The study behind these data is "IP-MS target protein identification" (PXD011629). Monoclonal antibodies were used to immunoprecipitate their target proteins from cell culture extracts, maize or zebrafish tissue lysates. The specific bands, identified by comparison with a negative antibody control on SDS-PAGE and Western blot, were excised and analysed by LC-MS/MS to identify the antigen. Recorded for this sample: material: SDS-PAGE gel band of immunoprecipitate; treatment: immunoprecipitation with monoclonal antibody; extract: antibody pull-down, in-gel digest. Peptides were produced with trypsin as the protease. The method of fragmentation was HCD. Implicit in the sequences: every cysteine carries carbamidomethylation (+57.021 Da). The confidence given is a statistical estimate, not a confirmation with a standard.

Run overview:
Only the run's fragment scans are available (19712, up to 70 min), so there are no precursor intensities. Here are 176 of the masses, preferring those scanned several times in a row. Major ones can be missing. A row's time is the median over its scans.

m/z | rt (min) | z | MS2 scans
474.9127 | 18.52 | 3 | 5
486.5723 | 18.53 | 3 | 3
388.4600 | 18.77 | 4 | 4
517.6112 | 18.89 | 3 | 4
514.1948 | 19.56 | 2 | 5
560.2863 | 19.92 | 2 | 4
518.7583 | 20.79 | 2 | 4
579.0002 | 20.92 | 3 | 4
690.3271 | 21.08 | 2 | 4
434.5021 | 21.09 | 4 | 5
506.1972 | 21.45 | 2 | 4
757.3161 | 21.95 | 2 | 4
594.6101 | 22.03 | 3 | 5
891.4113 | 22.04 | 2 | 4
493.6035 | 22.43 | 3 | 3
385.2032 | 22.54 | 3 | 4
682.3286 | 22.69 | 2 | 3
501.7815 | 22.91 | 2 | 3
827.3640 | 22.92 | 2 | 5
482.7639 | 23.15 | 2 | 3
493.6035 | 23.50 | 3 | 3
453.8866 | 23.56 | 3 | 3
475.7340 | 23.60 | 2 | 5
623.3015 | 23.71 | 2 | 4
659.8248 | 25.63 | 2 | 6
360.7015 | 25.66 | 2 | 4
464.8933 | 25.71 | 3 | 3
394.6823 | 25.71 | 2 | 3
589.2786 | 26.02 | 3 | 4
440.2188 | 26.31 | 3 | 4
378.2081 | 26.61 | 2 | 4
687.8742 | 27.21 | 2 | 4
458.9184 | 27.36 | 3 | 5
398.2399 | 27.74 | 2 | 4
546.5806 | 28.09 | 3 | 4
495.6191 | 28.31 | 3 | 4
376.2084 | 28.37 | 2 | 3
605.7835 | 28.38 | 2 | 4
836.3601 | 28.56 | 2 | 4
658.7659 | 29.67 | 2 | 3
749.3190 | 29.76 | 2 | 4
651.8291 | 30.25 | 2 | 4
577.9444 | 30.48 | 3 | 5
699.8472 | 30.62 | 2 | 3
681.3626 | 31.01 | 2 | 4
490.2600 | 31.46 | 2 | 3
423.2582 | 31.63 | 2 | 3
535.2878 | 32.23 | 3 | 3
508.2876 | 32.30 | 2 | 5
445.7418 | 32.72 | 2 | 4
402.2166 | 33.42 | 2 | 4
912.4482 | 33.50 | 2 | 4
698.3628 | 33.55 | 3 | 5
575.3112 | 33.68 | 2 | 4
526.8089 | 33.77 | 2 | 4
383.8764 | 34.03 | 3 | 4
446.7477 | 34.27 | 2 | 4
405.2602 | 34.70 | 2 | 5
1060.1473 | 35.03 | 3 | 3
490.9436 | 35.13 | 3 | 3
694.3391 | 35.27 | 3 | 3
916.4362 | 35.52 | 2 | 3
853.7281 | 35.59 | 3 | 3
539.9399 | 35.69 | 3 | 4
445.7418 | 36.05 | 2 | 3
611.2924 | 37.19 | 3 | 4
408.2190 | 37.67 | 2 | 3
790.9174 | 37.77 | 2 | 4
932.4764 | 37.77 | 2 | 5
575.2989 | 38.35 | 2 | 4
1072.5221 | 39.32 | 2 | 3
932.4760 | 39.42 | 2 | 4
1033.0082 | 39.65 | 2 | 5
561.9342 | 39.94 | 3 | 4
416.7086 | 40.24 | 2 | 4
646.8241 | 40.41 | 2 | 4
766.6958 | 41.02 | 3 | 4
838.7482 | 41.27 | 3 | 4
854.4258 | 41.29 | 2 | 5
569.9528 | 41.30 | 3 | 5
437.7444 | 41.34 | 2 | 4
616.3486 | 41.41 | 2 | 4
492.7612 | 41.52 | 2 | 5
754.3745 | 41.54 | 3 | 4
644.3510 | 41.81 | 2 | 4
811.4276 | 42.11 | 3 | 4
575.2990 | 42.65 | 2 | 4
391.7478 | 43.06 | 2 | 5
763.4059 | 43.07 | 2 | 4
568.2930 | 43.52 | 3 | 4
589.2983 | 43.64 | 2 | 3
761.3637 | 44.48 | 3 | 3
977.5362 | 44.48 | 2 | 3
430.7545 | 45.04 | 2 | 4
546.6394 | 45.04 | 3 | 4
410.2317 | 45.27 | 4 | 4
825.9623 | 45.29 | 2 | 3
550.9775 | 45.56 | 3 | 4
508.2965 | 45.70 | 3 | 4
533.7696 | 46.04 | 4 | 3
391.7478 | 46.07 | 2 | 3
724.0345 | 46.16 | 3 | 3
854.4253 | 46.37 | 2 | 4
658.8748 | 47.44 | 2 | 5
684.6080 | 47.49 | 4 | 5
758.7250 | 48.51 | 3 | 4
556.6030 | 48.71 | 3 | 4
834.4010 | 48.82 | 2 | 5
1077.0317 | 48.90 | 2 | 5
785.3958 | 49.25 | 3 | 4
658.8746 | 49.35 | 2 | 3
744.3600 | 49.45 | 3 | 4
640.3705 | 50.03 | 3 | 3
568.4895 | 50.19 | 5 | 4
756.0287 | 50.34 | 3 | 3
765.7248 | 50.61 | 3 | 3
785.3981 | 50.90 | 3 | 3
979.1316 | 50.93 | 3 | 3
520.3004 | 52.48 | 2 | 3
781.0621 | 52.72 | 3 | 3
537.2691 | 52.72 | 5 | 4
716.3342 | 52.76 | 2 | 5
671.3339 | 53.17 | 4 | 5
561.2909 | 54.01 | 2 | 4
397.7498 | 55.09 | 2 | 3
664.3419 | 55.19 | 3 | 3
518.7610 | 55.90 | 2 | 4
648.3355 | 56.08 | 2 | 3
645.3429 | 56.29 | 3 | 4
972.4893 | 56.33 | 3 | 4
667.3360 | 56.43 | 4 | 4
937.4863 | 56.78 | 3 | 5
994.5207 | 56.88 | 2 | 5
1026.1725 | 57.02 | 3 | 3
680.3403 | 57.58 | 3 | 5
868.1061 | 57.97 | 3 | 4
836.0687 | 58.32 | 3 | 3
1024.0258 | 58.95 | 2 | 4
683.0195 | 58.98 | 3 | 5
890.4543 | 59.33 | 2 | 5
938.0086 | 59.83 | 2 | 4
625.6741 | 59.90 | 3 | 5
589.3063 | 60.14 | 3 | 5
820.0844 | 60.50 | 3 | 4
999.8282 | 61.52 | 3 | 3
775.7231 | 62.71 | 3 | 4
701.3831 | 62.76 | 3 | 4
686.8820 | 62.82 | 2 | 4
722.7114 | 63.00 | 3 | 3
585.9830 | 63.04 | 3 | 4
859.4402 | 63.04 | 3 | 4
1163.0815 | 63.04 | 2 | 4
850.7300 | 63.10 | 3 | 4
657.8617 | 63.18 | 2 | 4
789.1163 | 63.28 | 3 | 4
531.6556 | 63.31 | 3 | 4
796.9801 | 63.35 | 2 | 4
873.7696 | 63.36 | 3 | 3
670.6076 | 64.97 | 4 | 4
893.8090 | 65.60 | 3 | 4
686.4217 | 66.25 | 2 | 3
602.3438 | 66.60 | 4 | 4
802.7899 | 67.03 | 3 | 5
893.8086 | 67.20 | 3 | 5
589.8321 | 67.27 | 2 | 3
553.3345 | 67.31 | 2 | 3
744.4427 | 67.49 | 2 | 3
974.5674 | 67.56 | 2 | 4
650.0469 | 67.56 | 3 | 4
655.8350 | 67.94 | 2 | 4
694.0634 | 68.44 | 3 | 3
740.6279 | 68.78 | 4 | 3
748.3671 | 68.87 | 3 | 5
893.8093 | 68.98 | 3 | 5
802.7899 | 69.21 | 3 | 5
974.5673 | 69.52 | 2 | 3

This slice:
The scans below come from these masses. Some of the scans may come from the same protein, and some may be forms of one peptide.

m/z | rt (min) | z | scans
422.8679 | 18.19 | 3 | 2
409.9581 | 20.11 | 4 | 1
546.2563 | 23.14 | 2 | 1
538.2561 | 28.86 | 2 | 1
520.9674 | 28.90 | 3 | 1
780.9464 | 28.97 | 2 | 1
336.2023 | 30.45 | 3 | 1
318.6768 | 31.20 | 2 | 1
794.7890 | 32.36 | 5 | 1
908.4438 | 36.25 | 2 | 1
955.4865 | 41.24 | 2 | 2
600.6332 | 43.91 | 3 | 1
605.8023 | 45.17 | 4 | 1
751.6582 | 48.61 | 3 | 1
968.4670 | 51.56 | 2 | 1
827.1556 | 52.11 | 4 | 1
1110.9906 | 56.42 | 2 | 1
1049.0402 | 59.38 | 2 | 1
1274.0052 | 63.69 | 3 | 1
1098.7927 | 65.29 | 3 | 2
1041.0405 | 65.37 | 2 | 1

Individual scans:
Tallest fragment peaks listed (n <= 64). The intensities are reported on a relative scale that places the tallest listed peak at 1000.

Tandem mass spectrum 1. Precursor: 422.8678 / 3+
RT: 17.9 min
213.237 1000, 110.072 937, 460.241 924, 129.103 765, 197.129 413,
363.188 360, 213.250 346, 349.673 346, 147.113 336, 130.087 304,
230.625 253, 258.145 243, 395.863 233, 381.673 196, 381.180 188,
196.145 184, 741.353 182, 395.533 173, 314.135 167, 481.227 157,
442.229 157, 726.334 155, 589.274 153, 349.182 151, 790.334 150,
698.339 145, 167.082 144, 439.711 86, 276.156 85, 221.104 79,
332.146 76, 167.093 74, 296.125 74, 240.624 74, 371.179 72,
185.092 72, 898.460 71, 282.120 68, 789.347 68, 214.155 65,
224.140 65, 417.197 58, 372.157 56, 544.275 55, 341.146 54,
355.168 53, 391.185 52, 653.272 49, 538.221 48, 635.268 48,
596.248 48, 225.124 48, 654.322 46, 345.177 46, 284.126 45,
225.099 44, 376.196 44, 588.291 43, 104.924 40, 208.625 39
Ions assigned:
147.113 → y1
276.156 → y2
363.188 → y3
460.241 → y4
230.625 → y4(2+)
654.322 → y6
741.353 → y7
371.179 → y7(2+)
439.711 → y8(2+)
129.103 → y1-18
130.087 → y1-17
258.145 → y2-18
345.177 → y3-18
442.229 → y4-18
224.140 → b2-18
225.124 → b2-17
372.157 → b3-17
596.248 → b5-17
653.272 → b6-17
789.347 → b7-18
790.334 → b7-17
214.155 → a2
417.197 → precursor-17(3+)
167.082 → int. PS-18
185.092 → int. PS
225.099 → int. HS
282.120 → int. HSG
296.125 → int. PSE-18
314.135 → int. PSE
110.072 → imm(H)
Assignment: QLM[+15.9949]HSGHPSEK
How sure: 99%
Not ruled out: none
Protein: Spectrin beta chain, non-erythrocytic 1 (SPTBN1, Q01082, Homo sapiens)

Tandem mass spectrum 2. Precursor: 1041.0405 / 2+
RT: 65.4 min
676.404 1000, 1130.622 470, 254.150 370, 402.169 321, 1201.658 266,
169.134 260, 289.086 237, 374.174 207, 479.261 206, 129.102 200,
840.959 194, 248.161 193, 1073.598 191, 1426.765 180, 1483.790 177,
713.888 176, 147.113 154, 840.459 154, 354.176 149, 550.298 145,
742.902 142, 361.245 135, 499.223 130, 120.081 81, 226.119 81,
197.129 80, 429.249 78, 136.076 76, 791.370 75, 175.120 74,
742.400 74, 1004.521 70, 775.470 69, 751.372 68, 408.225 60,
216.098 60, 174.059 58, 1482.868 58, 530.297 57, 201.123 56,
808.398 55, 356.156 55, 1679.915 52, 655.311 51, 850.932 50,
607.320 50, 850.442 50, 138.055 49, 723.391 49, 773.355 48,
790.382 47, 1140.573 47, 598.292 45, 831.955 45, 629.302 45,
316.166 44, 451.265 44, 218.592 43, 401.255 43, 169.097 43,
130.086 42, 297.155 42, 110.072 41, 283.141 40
Ions assigned:
147.113 → y1
248.161 → y2
361.245 → y3
676.404 → y6
775.470 → y7
1073.598 → y10
1130.622 → y11
1201.658 → y12
1426.765 → y15
713.888 → y15(2+)
1483.790 → y16
742.400 → y16(2+)
1679.915 → y18
840.459 → y18(2+)
174.059 → b1
289.086 → b2
402.169 → b3
499.223 → b4
598.292 → b5
655.311 → b6
129.102 → y1-18
130.086 → y1-17
831.955 → y18-17(2+)
791.370 → b8-18
374.174 → a3
169.097 → int. PA
169.134 → int. PV-28
197.129 → int. PV
226.119 → int. PGA
254.150 → int. PVG
283.141 → int. GPGA
297.155 → int. PGAA
316.166 → int. PAF
354.176 → int. PGAAG
356.156 → int. GPSN
408.225 → int. PVGPG
429.249 → int. PAFL
479.261 → int. PVGPGA
530.297 → int. PAFLT
120.081 → imm(F)
840.959 → y18(2+) 13C
Assignment: [+42.0106]-MDLPVGPGAAGPSNVPAFLTK
How sure: 99%
Not ruled out: none
Protein: Heat shock factor protein 1 (HSF1, Q00613, Homo sapiens)

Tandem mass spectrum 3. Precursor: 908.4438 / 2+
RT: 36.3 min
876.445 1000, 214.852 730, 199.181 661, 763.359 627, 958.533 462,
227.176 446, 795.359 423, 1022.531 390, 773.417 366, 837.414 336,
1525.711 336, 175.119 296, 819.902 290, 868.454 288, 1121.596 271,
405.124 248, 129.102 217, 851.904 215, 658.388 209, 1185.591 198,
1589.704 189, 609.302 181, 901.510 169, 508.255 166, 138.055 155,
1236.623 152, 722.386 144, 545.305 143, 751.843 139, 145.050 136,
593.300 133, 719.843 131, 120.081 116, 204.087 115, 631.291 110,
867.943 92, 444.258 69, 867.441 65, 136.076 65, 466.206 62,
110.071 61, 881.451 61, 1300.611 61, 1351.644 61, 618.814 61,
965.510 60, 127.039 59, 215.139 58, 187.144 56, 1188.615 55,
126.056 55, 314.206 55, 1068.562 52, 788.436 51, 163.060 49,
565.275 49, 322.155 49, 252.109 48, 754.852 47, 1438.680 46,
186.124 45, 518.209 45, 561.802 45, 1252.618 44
Ions assigned:
175.119 → y1
322.155 → y2
508.255 → y4
609.302 → y5
722.386 → y6
837.414 → y7
965.510 → y8
1022.531 → y9
1185.591 → y10
593.300 → y10(2+)
1300.611 → y11
751.843 → y13(2+)
1589.704 → y14
795.359 → y14(2+)
851.904 → y15(2+)
227.176 → b2
314.206 → b3
631.291 → b6
444.258 → y4-64
545.305 → y5-64
658.388 → y6-64
773.417 → y7-64
901.510 → y8-64
958.533 → y9-64
1121.596 → y10-64
1236.623 → y11-64
1351.644 → y12-64
1438.680 → y13-64
719.843 → y13-64(2+)
1525.711 → y14-64
763.359 → y14-64(2+)
819.902 → y15-64(2+)
199.181 → a2
876.445 → precursor-64(2+)
405.124 → int. SSDD
136.076 → imm(Y)
Assignment: ILSSDDYGKDLTSVM[+15.9949]R
How sure: 99%
Not ruled out: none
Protein: Spectrin beta chain, non-erythrocytic 1 (SPTBN1, Q01082, Homo sapiens)

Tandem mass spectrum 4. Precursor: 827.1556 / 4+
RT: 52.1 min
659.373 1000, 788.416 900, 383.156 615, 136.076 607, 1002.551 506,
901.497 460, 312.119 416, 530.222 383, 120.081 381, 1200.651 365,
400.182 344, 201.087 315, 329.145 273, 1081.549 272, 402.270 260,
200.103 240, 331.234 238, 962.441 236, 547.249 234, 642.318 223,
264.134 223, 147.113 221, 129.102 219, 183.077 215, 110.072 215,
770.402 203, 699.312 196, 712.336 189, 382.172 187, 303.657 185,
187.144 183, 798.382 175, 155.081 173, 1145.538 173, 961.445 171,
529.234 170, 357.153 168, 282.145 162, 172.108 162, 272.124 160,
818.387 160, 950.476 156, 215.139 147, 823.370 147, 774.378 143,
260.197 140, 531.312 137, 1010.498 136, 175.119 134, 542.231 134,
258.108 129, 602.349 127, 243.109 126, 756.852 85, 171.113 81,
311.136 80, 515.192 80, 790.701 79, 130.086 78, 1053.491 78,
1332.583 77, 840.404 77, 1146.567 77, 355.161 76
Ions assigned:
147.113 → y1
260.197 → y2
331.234 → y3
402.270 → y4
531.312 → y5
602.349 → y6
659.373 → y7
788.416 → y8
901.497 → y9
1002.551 → y10
1200.651 → y12
200.103 → b2
329.145 → b3
400.182 → b4
547.249 → b5
774.378 → b7
1053.491 → b18(2+)
129.102 → y1-18
130.086 → y1-17
770.402 → y8-18
183.077 → b2-17
311.136 → b3-18
312.119 → b3-17
382.172 → b4-18
383.156 → b4-17
529.234 → b5-18
530.222 → b5-17
642.318 → b6-18
172.108 → a2
187.144 → int. TL-28
201.087 → int. AE
215.139 → int. TL
243.109 → int. NQ
258.108 → int. QE
272.124 → int. AEA
357.153 → int. NNQ
515.192 → int. HTEM[+15.9949]
110.072 → imm(H)
120.081 → imm(F)
136.076 → imm(Y)
Assignment: QAEAFLNNQEYVLAHTEM[+15.9949]PTTLEGAEAAIK
How sure: 99%
Not ruled out: none
Protein: Spectrin beta chain, non-erythrocytic 1 (SPTBN1, Q01082, Homo sapiens)

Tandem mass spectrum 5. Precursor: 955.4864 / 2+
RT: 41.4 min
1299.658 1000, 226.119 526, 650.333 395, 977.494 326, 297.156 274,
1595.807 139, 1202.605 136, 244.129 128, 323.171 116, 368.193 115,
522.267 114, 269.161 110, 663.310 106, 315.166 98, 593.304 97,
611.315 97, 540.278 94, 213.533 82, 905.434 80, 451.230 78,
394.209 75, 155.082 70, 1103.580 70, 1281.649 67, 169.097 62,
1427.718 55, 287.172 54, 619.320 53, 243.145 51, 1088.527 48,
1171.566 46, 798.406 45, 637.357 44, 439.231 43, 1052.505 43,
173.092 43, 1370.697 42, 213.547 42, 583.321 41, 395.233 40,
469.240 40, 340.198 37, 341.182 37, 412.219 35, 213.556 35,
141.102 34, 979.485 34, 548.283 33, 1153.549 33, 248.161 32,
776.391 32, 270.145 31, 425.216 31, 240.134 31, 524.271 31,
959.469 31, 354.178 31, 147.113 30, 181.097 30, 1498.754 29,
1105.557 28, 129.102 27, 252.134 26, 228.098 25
Ions assigned:
147.113 → y1
248.161 → y2
395.233 → y3
524.271 → y4
637.357 → y5
977.494 → y8
1105.557 → y9
1202.605 → y10
1299.658 → y11
650.333 → y11(2+)
1370.697 → y12
1427.718 → y13
1498.754 → y14
1595.807 → y15
798.406 → y15(2+)
173.092 → b2
244.129 → b3
315.166 → b4
412.219 → b5
540.278 → b7
611.315 → b8
129.102 → y1-18
1088.527 → y9-17
1281.649 → y11-18
155.082 → b2-18
226.119 → b3-18
297.156 → b4-18
394.209 → b5-18
522.267 → b7-18
593.304 → b8-18
287.172 → a4
583.321 → a8
141.102 → int. AP-28
169.097 → int. AP
240.134 → int. AAP
323.171 → int. PPQ
341.182 → int. TAAP
354.178 → int. QPQ
451.230 → int. PQPQ
548.283 → int. PPQPQ
663.310 → int. PPQPQD
Assignment: ATAAPAGAPPQPQDLEFTK
How sure: 99%
Not ruled out: none
Protein: Cytochrome b-c1 complex subunit 2, mitochondrial (UQCRC2, P22695, Homo sapiens)

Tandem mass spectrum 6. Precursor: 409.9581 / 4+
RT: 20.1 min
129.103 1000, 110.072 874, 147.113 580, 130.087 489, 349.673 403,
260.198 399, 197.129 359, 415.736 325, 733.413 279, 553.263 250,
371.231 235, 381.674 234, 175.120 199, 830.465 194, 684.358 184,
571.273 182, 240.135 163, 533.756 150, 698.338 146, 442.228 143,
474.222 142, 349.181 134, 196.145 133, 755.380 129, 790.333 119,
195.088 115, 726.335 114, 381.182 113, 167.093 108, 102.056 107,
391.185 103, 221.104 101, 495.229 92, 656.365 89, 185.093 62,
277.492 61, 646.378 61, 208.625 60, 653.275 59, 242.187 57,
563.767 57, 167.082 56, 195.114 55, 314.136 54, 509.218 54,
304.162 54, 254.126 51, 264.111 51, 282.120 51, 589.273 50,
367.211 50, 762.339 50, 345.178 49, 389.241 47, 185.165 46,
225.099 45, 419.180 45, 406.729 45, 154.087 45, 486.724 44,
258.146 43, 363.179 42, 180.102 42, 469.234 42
Relative to scan 1, this peptide measures about 370.22 Da heavier. The peaks in common include scan 1's y1. Moved by the same mass, divided by the ion's charge: scan 1's y2 to 646.378 (y5 here), y3 to 733.413 (y6 here), y4 to 830.465 (y7 here), y4(2+) to 415.736 (y7(2+) here).
Ions assigned:
147.113 → y1
260.198 → y2
389.241 → y3
646.378 → y5
733.413 → y6
367.211 → y6(2+)
830.465 → y7
415.736 → y7(2+)
277.492 → y7(3+)
698.338 → y12(2+)
349.673 → y12(4+)
129.103 → y1-18
130.087 → y1-17
242.187 → y2-18
371.231 → y3-18
406.729 → y7-18(2+)
509.218 → b4-17
653.275 → b6-17
790.333 → b7-17
167.082 → int. PS-18
167.093 → int. GH-28
185.093 → int. PS
195.088 → int. GH
225.099 → int. HS
240.135 → int. EK-18
258.146 → int. EK
264.111 → int. HSG-18
282.120 → int. HSG
314.136 → int. PSE
345.178 → int. SEK
419.180 → int. HSGH
442.228 → int. PSEK
474.222 → int. SEKE
571.273 → int. PSEKE
684.358 → int. PSEKEI
102.056 → imm(E)
110.072 → imm(H)
Assignment: QLM[+15.9949]HSGHPSEKEIK
How sure: 99%
Not ruled out: none
Protein: Spectrin beta chain, non-erythrocytic 1 (SPTBN1, Q01082, Homo sapiens)

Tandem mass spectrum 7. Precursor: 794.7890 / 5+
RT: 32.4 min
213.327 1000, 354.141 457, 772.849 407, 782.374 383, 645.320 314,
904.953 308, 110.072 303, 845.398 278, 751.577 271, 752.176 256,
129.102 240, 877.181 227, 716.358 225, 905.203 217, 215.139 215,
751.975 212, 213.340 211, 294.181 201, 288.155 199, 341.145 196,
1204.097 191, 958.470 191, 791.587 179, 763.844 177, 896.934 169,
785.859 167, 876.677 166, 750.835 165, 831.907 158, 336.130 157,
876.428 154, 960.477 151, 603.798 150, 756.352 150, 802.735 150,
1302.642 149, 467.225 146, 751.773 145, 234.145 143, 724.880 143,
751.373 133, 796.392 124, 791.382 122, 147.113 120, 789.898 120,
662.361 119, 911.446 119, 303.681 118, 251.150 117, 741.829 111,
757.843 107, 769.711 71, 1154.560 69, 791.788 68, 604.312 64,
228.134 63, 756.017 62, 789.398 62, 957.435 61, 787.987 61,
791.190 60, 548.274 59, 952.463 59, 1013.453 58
Ions assigned:
147.113 → y1
234.145 → y2
548.274 → y5
645.320 → y6
716.358 → y7
845.398 → y8
782.374 → y14(2+)
831.907 → y15(2+)
960.477 → y17(2+)
751.577 → y33(5+)
354.141 → b3
467.225 → b4
724.880 → b13(2+)
789.398 → b14(2+)
1154.560 → b20(2+)
1204.097 → b21(2+)
129.102 → y1-18
603.798 → y11-17(2+)
336.130 → b3-18
791.190 → precursor-18(5+)
791.382 → precursor-17(5+)
341.145 → int. PQD
110.072 → imm(H)
751.773 → y33(5+) 13C
751.975 → y33(5+) 13C2
752.176 → y33(5+) 13C3
791.587 → precursor-17(5+) 13C
791.788 → precursor-17(5+) 13C2
Assignment: SEHLSVRPQTALEEN[+0.9840]ETQKEVPQDQHLEAPADQSK
How sure: 75%
Not ruled out: none
Protein: Small ribosomal subunit protein mS23 (MRPS23, Q9Y3D9, Homo sapiens), if the peptide is right

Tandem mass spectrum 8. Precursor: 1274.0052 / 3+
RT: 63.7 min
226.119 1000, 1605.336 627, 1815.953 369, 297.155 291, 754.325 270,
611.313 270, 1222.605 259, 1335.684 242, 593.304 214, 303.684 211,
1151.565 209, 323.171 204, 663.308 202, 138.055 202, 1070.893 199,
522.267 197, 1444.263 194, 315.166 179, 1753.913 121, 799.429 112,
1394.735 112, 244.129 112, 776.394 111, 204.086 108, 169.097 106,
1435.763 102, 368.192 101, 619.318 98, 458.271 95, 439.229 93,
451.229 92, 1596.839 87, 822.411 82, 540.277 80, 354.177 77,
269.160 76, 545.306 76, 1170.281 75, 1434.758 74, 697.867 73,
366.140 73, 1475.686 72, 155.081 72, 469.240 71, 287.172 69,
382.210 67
Against scan 5, this peptide measures about 1910.04 Da heavier. Recurring here: that scan's b3, b4, b7 and b8. Moved by the same mass, divided by the ion's charge: that scan's y11(2+) to 1605.336 (y29(2+) here).
Ions assigned:
458.271 → y4
545.306 → y5
822.411 → y7
1151.565 → y10
1222.605 → y11
1335.684 → y12
1434.758 → y13
1815.953 → y17
1444.263 → y26(2+)
1605.336 → y29(2+)
244.129 → b3
315.166 → b4
540.277 → b7
611.313 → b8
1596.839 → y29-17(2+)
155.081 → b2-18
226.119 → b3-18
297.155 → b4-18
522.267 → b7-18
593.304 → b8-18
287.172 → a4
169.097 → int. AP
323.171 → int. PPQ
354.177 → int. QPQ
382.210 → int. LPNG
451.229 → int. PQPQ
663.308 → int. PPQPQD
1435.763 → y13 13C
Assignment: ATAAPAGAPPQPQDLEFTKLPNGLVIASLENYSPVSR
How sure: 90%
Not ruled out: none
Protein: Cytochrome b-c1 complex subunit 2, mitochondrial (UQCRC2, P22695, Homo sapiens)

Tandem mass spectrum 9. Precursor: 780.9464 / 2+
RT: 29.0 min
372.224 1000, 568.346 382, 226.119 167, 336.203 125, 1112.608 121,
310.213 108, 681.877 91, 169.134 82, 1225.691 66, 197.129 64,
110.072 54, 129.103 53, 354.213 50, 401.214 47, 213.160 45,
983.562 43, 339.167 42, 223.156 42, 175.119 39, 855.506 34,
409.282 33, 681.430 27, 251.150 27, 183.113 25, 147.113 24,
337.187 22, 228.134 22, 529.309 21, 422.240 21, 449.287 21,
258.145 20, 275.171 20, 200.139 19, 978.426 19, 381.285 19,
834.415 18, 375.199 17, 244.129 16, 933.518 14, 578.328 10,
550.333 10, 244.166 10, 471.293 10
Ions assigned:
175.119 → y1
401.214 → y3
529.309 → y4
855.506 → y8
983.562 → y9
1112.608 → y10
1225.691 → y11
681.877 → y12(2+)
336.203 → b3
449.287 → b4
578.328 → b5
933.518 → b9
550.333 → a5
228.134 → int. GGL
110.072 → imm(H)
Assignment: VVHIEQGGLVKPER
How sure: 99%
Not ruled out: none
Protein: Heat shock factor protein 1 (HSF1, Q00613, Homo sapiens)

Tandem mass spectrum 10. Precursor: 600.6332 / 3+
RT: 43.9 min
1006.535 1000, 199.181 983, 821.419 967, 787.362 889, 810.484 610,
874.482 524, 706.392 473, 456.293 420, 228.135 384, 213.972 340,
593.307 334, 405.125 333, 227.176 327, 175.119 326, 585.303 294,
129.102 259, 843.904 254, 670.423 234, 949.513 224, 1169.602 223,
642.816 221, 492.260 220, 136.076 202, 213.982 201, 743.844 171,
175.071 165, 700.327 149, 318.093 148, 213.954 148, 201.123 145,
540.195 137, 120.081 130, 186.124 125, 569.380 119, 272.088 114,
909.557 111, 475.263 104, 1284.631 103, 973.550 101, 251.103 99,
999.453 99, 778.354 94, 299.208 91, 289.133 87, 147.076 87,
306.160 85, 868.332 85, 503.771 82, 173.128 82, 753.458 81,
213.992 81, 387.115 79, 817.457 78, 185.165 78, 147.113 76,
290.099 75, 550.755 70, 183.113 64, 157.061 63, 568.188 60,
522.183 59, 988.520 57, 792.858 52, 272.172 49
Compared with scan 3, this peptide measures about 16.00 Da lighter. Shared peaks include that scan's b2 and y1. Shifted by that mass: that scan's y2 to 306.160, y4 to 492.260, y5 to 593.307, y6 to 706.392, y7 to 821.419.
Ions assigned:
175.119 → y1
306.160 → y2
492.260 → y4
593.307 → y5
706.392 → y6
821.419 → y7
949.513 → y8
475.263 → y8(2+)
1006.535 → y9
503.771 → y9(2+)
1169.602 → y10
585.303 → y10(2+)
1284.631 → y11
642.816 → y11(2+)
700.327 → y12(2+)
743.844 → y13(2+)
787.362 → y14(2+)
843.904 → y15(2+)
227.176 → b2
289.133 → y2-17
988.520 → y9-18
778.354 → y14-18(2+)
199.181 → a2
147.076 → int. SS-28
157.061 → int. SS-18
173.128 → int. LS-28
175.071 → int. SS
183.113 → int. LS-18
186.124 → int. GK
201.123 → int. LS
272.088 → int. SSD-18
290.099 → int. SSD
318.093 → int. SDD
405.125 → int. SSDD
136.076 → imm(Y)
Assignment: ILSSDDYGKDLTSVMR
How sure: 99%
Not ruled out: none
Protein: Spectrin beta chain, non-erythrocytic 1 (SPTBN1, Q01082, Homo sapiens)

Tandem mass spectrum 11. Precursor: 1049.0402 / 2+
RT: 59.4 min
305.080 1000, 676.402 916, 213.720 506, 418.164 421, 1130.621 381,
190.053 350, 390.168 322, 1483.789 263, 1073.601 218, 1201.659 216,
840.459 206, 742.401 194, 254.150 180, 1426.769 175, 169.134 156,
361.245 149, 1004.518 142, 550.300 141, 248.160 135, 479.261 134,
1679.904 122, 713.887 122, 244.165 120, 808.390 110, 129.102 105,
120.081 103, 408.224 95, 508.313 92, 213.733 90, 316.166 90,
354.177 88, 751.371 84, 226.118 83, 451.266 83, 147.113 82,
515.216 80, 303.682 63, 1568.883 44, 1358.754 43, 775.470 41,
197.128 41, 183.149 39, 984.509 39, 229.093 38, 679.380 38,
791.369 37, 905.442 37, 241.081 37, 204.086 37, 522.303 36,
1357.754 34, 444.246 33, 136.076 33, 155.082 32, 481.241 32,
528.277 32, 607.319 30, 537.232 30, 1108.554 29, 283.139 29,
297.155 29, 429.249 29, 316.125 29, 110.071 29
Against scan 2, the neutral mass is about 16.00 Da heavier. Recurring here: that scan's y11, y12, y15, y15(2+), y16, y16(2+), y18 and y18(2+). Moved by the same mass: scan 2's b1 to 190.053, b2 to 305.080, b3 to 418.164, b4 to 515.216.
Ions assigned:
147.113 → y1
248.160 → y2
361.245 → y3
508.313 → y4
676.402 → y6
775.470 → y7
1073.601 → y10
1130.621 → y11
1201.659 → y12
1426.769 → y15
713.887 → y15(2+)
1483.789 → y16
742.401 → y16(2+)
1679.904 → y18
840.459 → y18(2+)
190.053 → b1
305.080 → b2
418.164 → b3
515.216 → b4
129.102 → y1-18
241.081 → b2-64
390.168 → a3
155.082 → int. GP
169.134 → int. PV-28
197.128 → int. PV
226.118 → int. PGA
254.150 → int. PVG
283.139 → int. GPGA
297.155 → int. PGAA
316.166 → int. PAF
354.177 → int. PGAAG
408.224 → int. PVGPG
429.249 → int. PAFL
479.261 → int. PVGPGA
120.081 → imm(F)
Assignment: [+42.0106]-M[+15.9949]DLPVGPGAAGPSNVPAFLTK
How sure: 99%
Not ruled out: none
Protein: Heat shock factor protein 1 (HSF1, Q00613, Homo sapiens)

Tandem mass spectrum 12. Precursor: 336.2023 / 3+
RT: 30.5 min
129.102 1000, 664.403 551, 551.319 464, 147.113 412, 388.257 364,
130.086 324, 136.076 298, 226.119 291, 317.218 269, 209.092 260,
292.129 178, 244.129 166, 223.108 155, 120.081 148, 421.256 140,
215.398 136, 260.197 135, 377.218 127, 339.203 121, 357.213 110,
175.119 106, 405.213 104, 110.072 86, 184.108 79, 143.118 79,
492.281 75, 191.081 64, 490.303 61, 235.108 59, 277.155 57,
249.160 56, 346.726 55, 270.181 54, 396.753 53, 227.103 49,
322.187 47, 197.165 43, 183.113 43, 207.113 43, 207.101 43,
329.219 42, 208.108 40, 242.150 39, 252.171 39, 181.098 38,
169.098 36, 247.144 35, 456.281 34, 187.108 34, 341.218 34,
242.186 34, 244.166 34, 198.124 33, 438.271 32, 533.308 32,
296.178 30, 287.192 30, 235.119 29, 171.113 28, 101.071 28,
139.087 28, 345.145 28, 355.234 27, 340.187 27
Ions assigned:
147.113 → y1
260.197 → y2
317.218 → y3
388.257 → y4
551.319 → y5
664.403 → y6
396.753 → y7(2+)
456.281 → b4
129.102 → y1-18
130.086 → y1-17
242.186 → y2-18
438.271 → b4-18
187.108 → a2
242.150 → int. AGL
292.129 → int. YAG
357.213 → int. DKL
405.213 → int. LYAG
136.076 → imm(Y)
Assignment: VDKLYAGLK
How sure: 99%
Not ruled out: none
Protein: Spectrin beta chain, non-erythrocytic 1 (SPTBN1, Q01082, Homo sapiens) (or a close relative)

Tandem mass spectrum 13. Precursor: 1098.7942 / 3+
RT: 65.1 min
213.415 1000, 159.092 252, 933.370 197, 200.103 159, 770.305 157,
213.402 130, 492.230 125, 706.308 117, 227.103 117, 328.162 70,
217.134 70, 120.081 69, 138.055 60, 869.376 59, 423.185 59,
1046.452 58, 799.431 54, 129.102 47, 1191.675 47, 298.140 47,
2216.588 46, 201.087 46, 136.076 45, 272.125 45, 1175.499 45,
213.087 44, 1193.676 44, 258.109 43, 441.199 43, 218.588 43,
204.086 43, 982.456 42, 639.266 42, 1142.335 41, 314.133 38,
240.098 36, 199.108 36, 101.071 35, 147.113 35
Ions assigned:
147.113 → y1
492.230 → y4
639.266 → y5
770.305 → y6
933.370 → y7
1046.452 → y8
1175.499 → y9
200.103 → b2
328.162 → b3
129.102 → y1-18
706.308 → y6-64
869.376 → y7-64
982.456 → y8-64
258.109 → int. DAA
272.125 → int. AAE
101.071 → imm(Q)
120.081 → imm(F)
136.076 → imm(Y)
159.092 → imm(W)
Assignment: AQQYYFDAAEAEAWMSEQELYMM[+15.9949]SEEK
How sure: 85%
Not ruled out: none
Protein: Spectrin beta chain, non-erythrocytic 1 (SPTBN1, Q01082, Homo sapiens)

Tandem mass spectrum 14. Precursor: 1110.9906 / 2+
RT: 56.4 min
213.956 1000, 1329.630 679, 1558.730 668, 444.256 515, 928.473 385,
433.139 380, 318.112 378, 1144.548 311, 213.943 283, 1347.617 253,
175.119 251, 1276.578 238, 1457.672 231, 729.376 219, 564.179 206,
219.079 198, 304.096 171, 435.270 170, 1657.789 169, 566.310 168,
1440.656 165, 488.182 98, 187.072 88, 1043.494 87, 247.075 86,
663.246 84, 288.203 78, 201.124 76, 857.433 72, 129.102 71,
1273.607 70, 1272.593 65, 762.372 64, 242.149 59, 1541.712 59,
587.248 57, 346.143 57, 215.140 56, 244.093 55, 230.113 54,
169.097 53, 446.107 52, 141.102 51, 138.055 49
Ions assigned:
175.119 → y1
288.203 → y2
435.270 → y3
566.310 → y4
729.376 → y5
857.433 → y6
928.473 → y7
1043.494 → y8
1144.548 → y9
1272.593 → y10
1329.630 → y11
1457.672 → y12
1558.730 → y13
1657.789 → y14
247.075 → b2
304.096 → b3
433.139 → b4
564.179 → b5
663.246 → b6
1440.656 → y12-17
1541.712 → y13-17
219.079 → a2
187.072 → int. GE
201.124 → int. VT
230.113 → int. TQ
318.112 → int. MGE
1273.607 → y10 13C
Assignment: DMGEMVTQGQTDAQYMFLR
How sure: 99%
Not ruled out: none
Protein: Spectrin beta chain, non-erythrocytic 1 (SPTBN1, Q01082, Homo sapiens)

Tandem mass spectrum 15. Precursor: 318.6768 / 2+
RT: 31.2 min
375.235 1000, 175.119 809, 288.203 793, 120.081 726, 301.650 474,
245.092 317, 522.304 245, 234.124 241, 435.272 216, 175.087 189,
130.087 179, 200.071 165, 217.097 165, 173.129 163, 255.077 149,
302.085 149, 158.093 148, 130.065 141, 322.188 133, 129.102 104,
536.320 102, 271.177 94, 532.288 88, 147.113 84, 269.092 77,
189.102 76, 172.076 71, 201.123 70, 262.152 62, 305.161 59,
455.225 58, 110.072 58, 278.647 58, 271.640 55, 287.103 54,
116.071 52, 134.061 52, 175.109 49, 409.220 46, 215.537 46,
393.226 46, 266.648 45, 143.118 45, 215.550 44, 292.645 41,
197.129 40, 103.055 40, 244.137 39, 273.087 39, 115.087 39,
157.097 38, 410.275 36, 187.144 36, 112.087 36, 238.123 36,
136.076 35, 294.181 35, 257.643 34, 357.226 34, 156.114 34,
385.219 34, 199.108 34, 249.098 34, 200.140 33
Ions assigned: no assignments
Assignment: not identified

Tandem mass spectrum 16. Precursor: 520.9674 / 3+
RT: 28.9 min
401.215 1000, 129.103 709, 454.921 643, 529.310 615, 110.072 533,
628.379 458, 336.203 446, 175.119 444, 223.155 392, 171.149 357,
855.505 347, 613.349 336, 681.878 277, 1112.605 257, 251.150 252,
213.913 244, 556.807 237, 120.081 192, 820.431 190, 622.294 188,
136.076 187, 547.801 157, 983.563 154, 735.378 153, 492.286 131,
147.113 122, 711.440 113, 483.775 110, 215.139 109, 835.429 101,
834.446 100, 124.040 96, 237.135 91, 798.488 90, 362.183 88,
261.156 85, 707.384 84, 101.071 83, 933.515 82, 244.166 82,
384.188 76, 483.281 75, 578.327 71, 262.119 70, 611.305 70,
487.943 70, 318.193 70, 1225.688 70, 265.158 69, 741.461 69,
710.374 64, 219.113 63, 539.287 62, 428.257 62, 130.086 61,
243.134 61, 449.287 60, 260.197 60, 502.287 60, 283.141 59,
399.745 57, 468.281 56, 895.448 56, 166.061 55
Same neutral mass as scan 9, in a different charge state and at about the same time. Recurring here: that scan's y1, y3, y4, y8, y9, y10, y11 and y12(2+).
Ions assigned:
175.119 → y1
401.215 → y3
529.310 → y4
265.158 → y4(2+)
628.379 → y5
741.461 → y6
798.488 → y7
399.745 → y7(2+)
855.505 → y8
428.257 → y8(2+)
983.563 → y9
492.286 → y9(2+)
1112.605 → y10
556.807 → y10(2+)
1225.688 → y11
613.349 → y11(2+)
681.878 → y12(2+)
454.921 → y12(3+)
487.943 → y13(3+)
336.203 → b3
449.287 → b4
578.327 → b5
820.431 → b8
933.515 → b9
384.188 → y3-17
483.281 → y9-18(2+)
483.775 → y9-17(2+)
547.801 → y10-18(2+)
318.193 → b3-18
171.149 → a2
215.139 → int. IE-28
223.155 → int. HI-28
237.135 → int. VH
243.134 → int. IE
251.150 → int. HI
101.071 → imm(Q)
110.072 → imm(H)
Assignment: VVHIEQGGLVKPER
How sure: 99%
Not ruled out: none
Protein: Heat shock factor protein 1 (HSF1, Q00613, Homo sapiens)

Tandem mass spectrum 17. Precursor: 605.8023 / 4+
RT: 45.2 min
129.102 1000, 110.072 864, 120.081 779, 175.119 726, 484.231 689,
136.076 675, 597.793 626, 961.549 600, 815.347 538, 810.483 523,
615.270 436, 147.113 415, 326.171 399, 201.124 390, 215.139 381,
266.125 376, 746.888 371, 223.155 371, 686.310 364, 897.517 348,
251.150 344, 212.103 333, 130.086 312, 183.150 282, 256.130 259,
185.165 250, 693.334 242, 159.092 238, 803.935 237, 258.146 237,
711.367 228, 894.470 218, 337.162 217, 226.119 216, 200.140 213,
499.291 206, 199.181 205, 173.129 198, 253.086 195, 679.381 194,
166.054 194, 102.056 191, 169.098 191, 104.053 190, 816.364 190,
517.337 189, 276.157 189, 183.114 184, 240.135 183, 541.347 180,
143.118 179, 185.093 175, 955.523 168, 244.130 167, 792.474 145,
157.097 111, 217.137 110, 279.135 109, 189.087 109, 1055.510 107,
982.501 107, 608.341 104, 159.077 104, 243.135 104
Ions assigned:
147.113 → y1
276.157 → y2
517.337 → y4
711.367 → y11(2+)
746.888 → y12(2+)
266.125 → b2
337.162 → b3
484.231 → b4
615.270 → b5
686.310 → b6
815.347 → b7
129.102 → y1-18
130.086 → y1-17
258.146 → y2-18
894.470 → y15-18(2+)
102.056 → imm(E)
104.053 → imm(M)
110.072 → imm(H)
120.081 → imm(F)
159.092 → imm(W)
Assignment: HQAFMAELASNKEW[+31.9898]LDKIEK
How sure: 80%
Not ruled out: none
Protein: Spectrin beta chain, non-erythrocytic 1 (SPTBN1, Q01082, Homo sapiens), if the peptide is right

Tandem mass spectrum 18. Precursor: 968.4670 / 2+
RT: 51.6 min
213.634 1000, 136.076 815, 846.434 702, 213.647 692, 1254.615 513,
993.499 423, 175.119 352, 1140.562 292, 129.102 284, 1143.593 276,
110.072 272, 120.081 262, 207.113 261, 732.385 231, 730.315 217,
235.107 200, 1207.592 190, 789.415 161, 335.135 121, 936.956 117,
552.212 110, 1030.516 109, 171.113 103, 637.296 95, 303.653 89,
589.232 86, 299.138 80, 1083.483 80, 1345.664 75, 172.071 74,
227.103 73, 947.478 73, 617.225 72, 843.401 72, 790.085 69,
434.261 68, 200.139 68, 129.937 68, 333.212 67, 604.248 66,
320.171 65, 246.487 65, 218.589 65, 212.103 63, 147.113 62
Ions assigned:
147.113 → y1
333.212 → y3
434.261 → y4
732.385 → y7
789.415 → y8
846.434 → y9
993.499 → y10
1140.562 → y11
1254.615 → y12
235.107 → b2
129.102 → y1-18
552.212 → b5-17
207.113 → a2
172.071 → int. GN
212.103 → int. GGP
299.138 → int. PSN
335.135 → int. YGN
120.081 → imm(F)
136.076 → imm(Y)
Assignment: AYYGNINFFGGPSNTSVK
How sure: 99%
Not ruled out: none
Protein: DNA polymerase epsilon subunit 2 (POLE2, P56282, Homo sapiens)

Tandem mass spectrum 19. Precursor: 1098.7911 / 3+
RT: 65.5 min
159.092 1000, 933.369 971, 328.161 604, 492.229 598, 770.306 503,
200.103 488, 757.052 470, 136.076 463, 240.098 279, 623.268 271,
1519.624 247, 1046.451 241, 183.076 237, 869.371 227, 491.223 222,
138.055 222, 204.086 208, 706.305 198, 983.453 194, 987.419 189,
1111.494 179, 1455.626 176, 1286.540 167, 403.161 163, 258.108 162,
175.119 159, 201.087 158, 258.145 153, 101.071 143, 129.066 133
Same precursor as scan 13 and at about the same time. A modification may sit on another residue here, which would move the fragments between the two sites. Shared peaks include scan 13's b2, b3, y4, y6, y7 and y8.
Ions assigned:
492.229 → y4
623.268 → y5
770.306 → y6
933.369 → y7
1046.451 → y8
1519.624 → y12
200.103 → b2
328.161 → b3
491.223 → b4
987.419 → b8
258.145 → y2-18
706.305 → y6-64
869.371 → y7-64
1111.494 → y9-64
1455.626 → y12-64
183.076 → b2-17
201.087 → int. AE
240.098 → int. EQ-18
258.108 → int. EQ
101.071 → imm(Q)
136.076 → imm(Y)
159.092 → imm(W)
Assignment: AQQYYFDAAEAEAWMSEQELYM[+15.9949]MSEEK
How sure: 85%
Not ruled out: none
Protein: Spectrin beta chain, non-erythrocytic 1 (SPTBN1, Q01082, Homo sapiens)

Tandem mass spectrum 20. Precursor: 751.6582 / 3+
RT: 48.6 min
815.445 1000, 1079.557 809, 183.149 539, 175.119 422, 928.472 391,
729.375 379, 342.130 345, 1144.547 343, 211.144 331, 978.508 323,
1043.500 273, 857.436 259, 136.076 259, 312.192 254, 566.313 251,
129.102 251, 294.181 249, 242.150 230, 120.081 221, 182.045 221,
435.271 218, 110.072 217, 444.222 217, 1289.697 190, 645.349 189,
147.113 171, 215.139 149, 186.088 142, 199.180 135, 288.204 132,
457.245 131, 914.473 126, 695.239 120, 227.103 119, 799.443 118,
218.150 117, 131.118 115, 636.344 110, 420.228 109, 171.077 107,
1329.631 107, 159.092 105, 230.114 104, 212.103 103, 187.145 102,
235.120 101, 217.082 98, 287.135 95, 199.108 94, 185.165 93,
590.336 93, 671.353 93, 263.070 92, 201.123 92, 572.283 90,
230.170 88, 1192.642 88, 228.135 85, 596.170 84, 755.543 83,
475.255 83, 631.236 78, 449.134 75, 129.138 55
Against scan 14, this peptide measures about 31.99 Da heavier. Shared peaks include that scan's y3, y4, y5, y6, y7, y8, y9 and y11. Moved by the same mass: that scan's b5 to 596.170, b6 to 695.239.
Ions assigned:
175.119 → y1
288.204 → y2
435.271 → y3
566.313 → y4
729.375 → y5
857.436 → y6
928.472 → y7
1043.500 → y8
1144.547 → y9
1329.631 → y11
263.070 → b2
449.134 → b4
596.170 → b5
695.239 → b6
631.236 → b6-64
287.135 → int. TQG
120.081 → imm(F)
136.076 → imm(Y)
Assignment: DM[+15.9949]GEM[+15.9949]VTQGQTDAQYMFLR
How sure: 99%
Not ruled out: none
Protein: Spectrin beta chain, non-erythrocytic 1 (SPTBN1, Q01082, Homo sapiens)

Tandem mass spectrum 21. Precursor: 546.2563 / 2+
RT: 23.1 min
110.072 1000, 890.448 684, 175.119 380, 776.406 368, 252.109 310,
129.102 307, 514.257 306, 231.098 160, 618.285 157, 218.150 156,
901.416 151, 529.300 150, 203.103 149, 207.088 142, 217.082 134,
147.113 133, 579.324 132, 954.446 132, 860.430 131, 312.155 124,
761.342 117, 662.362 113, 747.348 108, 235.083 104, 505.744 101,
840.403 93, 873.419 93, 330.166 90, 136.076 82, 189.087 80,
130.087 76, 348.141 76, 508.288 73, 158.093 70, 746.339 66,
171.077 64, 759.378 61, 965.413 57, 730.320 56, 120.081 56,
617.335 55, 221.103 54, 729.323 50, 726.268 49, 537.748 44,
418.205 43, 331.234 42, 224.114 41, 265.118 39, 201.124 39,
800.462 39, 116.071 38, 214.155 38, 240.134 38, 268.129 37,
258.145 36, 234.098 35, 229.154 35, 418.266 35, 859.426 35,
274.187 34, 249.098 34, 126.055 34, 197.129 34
Ions assigned:
175.119 → y1
274.187 → y2
508.288 → y4
579.324 → y5
840.403 → y7
954.446 → y8
252.109 → b2
158.093 → y1-17
662.362 → y6-64
776.406 → y7-64
890.448 → y8-64
234.098 → b2-18
235.083 → b2-17
348.141 → b3-18
224.114 → a2
514.257 → precursor-64(2+)
537.748 → precursor-17(2+)
110.072 → imm(H)
120.081 → imm(F)
Assignment: HNNM[+15.9949]ASFVR
How sure: 99%
Not ruled out: none
Protein: Heat shock factor protein 1 (HSF1, Q00613, Homo sapiens) (or a close relative)

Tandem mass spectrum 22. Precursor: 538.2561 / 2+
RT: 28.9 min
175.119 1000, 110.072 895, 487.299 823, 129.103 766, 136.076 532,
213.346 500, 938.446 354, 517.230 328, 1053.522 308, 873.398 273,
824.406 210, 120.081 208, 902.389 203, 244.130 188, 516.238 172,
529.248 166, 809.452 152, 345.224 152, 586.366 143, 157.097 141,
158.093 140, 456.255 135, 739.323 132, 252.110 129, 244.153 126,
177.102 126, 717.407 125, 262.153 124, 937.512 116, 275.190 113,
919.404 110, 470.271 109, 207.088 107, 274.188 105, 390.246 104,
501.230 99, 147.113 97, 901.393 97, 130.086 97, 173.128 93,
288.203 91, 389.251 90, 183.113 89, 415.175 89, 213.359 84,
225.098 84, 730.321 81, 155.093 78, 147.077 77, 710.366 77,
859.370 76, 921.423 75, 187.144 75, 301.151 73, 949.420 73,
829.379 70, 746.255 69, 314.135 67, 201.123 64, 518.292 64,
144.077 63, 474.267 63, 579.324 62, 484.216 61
Relative to scan 21, the neutral mass is about 16.00 Da lighter. The peaks in common include scan 21's b2, y1, y2 and y5. Moved by the same mass: scan 21's y7 to 824.406, y8 to 938.446.
Ions assigned:
175.119 → y1
274.188 → y2
579.324 → y5
710.366 → y6
824.406 → y7
938.446 → y8
252.110 → b2
901.393 → b8
158.093 → y1-17
921.423 → y8-17
873.398 → a8
529.248 → precursor-18(2+)
110.072 → imm(H)
120.081 → imm(F)
Assignment: HNNMASFVR
How sure: 98%
Not ruled out: none
Protein: Heat shock factor protein 1 (HSF1, Q00613, Homo sapiens) (or a close relative)

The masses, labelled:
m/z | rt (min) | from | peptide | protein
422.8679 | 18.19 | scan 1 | QLM[+15.9949]HSGHPSEK | SPTBN1
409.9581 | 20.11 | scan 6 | QLM[+15.9949]HSGHPSEKEIK | SPTBN1
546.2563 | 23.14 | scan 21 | HNNM[+15.9949]ASFVR | HSF1 (or a close relative)
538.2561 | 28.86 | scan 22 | HNNMASFVR | HSF1 (or a close relative)
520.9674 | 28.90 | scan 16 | VVHIEQGGLVKPER | HSF1
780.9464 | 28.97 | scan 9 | VVHIEQGGLVKPER | HSF1
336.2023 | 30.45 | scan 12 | VDKLYAGLK | SPTBN1 (or a close relative)
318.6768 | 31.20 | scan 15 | unassigned | -
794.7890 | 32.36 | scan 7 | SEHLSVRPQTALEEN[+0.9840]ETQKEVPQDQHLEAPADQSK (uncertain) | MRPS23, if the peptide is right
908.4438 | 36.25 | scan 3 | ILSSDDYGKDLTSVM[+15.9949]R | SPTBN1
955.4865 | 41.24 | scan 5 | ATAAPAGAPPQPQDLEFTK | UQCRC2
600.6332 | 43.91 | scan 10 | ILSSDDYGKDLTSVMR | SPTBN1
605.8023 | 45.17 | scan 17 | HQAFMAELASNKEW[+31.9898]LDKIEK (uncertain) | SPTBN1, if the peptide is right
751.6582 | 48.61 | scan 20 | DM[+15.9949]GEM[+15.9949]VTQGQTDAQYMFLR | SPTBN1
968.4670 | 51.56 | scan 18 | AYYGNINFFGGPSNTSVK | POLE2
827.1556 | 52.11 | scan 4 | QAEAFLNNQEYVLAHTEM[+15.9949]PTTLEGAEAAIK | SPTBN1
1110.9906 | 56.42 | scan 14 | DMGEMVTQGQTDAQYMFLR | SPTBN1
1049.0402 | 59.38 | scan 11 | [+42.0106]-M[+15.9949]DLPVGPGAAGPSNVPAFLTK | HSF1
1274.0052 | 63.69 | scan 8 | ATAAPAGAPPQPQDLEFTKLPNGLVIASLENYSPVSR | UQCRC2
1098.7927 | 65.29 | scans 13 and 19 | AQQYYFDAAEAEAWMSEQELYMM[+15.9949]SEEK | SPTBN1
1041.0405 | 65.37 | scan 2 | [+42.0106]-MDLPVGPGAAGPSNVPAFLTK | HSF1

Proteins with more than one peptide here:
- Scans 1, 3, 4, 6, 10, 12, 13, 14, 19 and 20: 7 peptides of Spectrin beta chain, non-erythrocytic 1 (SPTBN1, Q01082, Homo sapiens). These scans cover residues 660-675, 914-927, 1123-1141, 1180-1209, 1594-1620 and 1676-1684 of its 2364 residues. 1 of the peptides could also come from a close relative. Scan 17 may belong here too.
- Scans 2, 9, 11, 16, 21 and 22: 3 peptides of Heat shock factor protein 1 (HSF1, Q00613, Homo sapiens). These scans cover residues 1-21, 63-71 and 81-94 of its 529 residues. 1 of the peptides could also come from a close relative.
- Scans 5 and 8: 2 peptides of Cytochrome b-c1 complex subunit 2, mitochondrial (UQCRC2, P22695, Homo sapiens). These scans cover residues 24-60 of its 453 residues.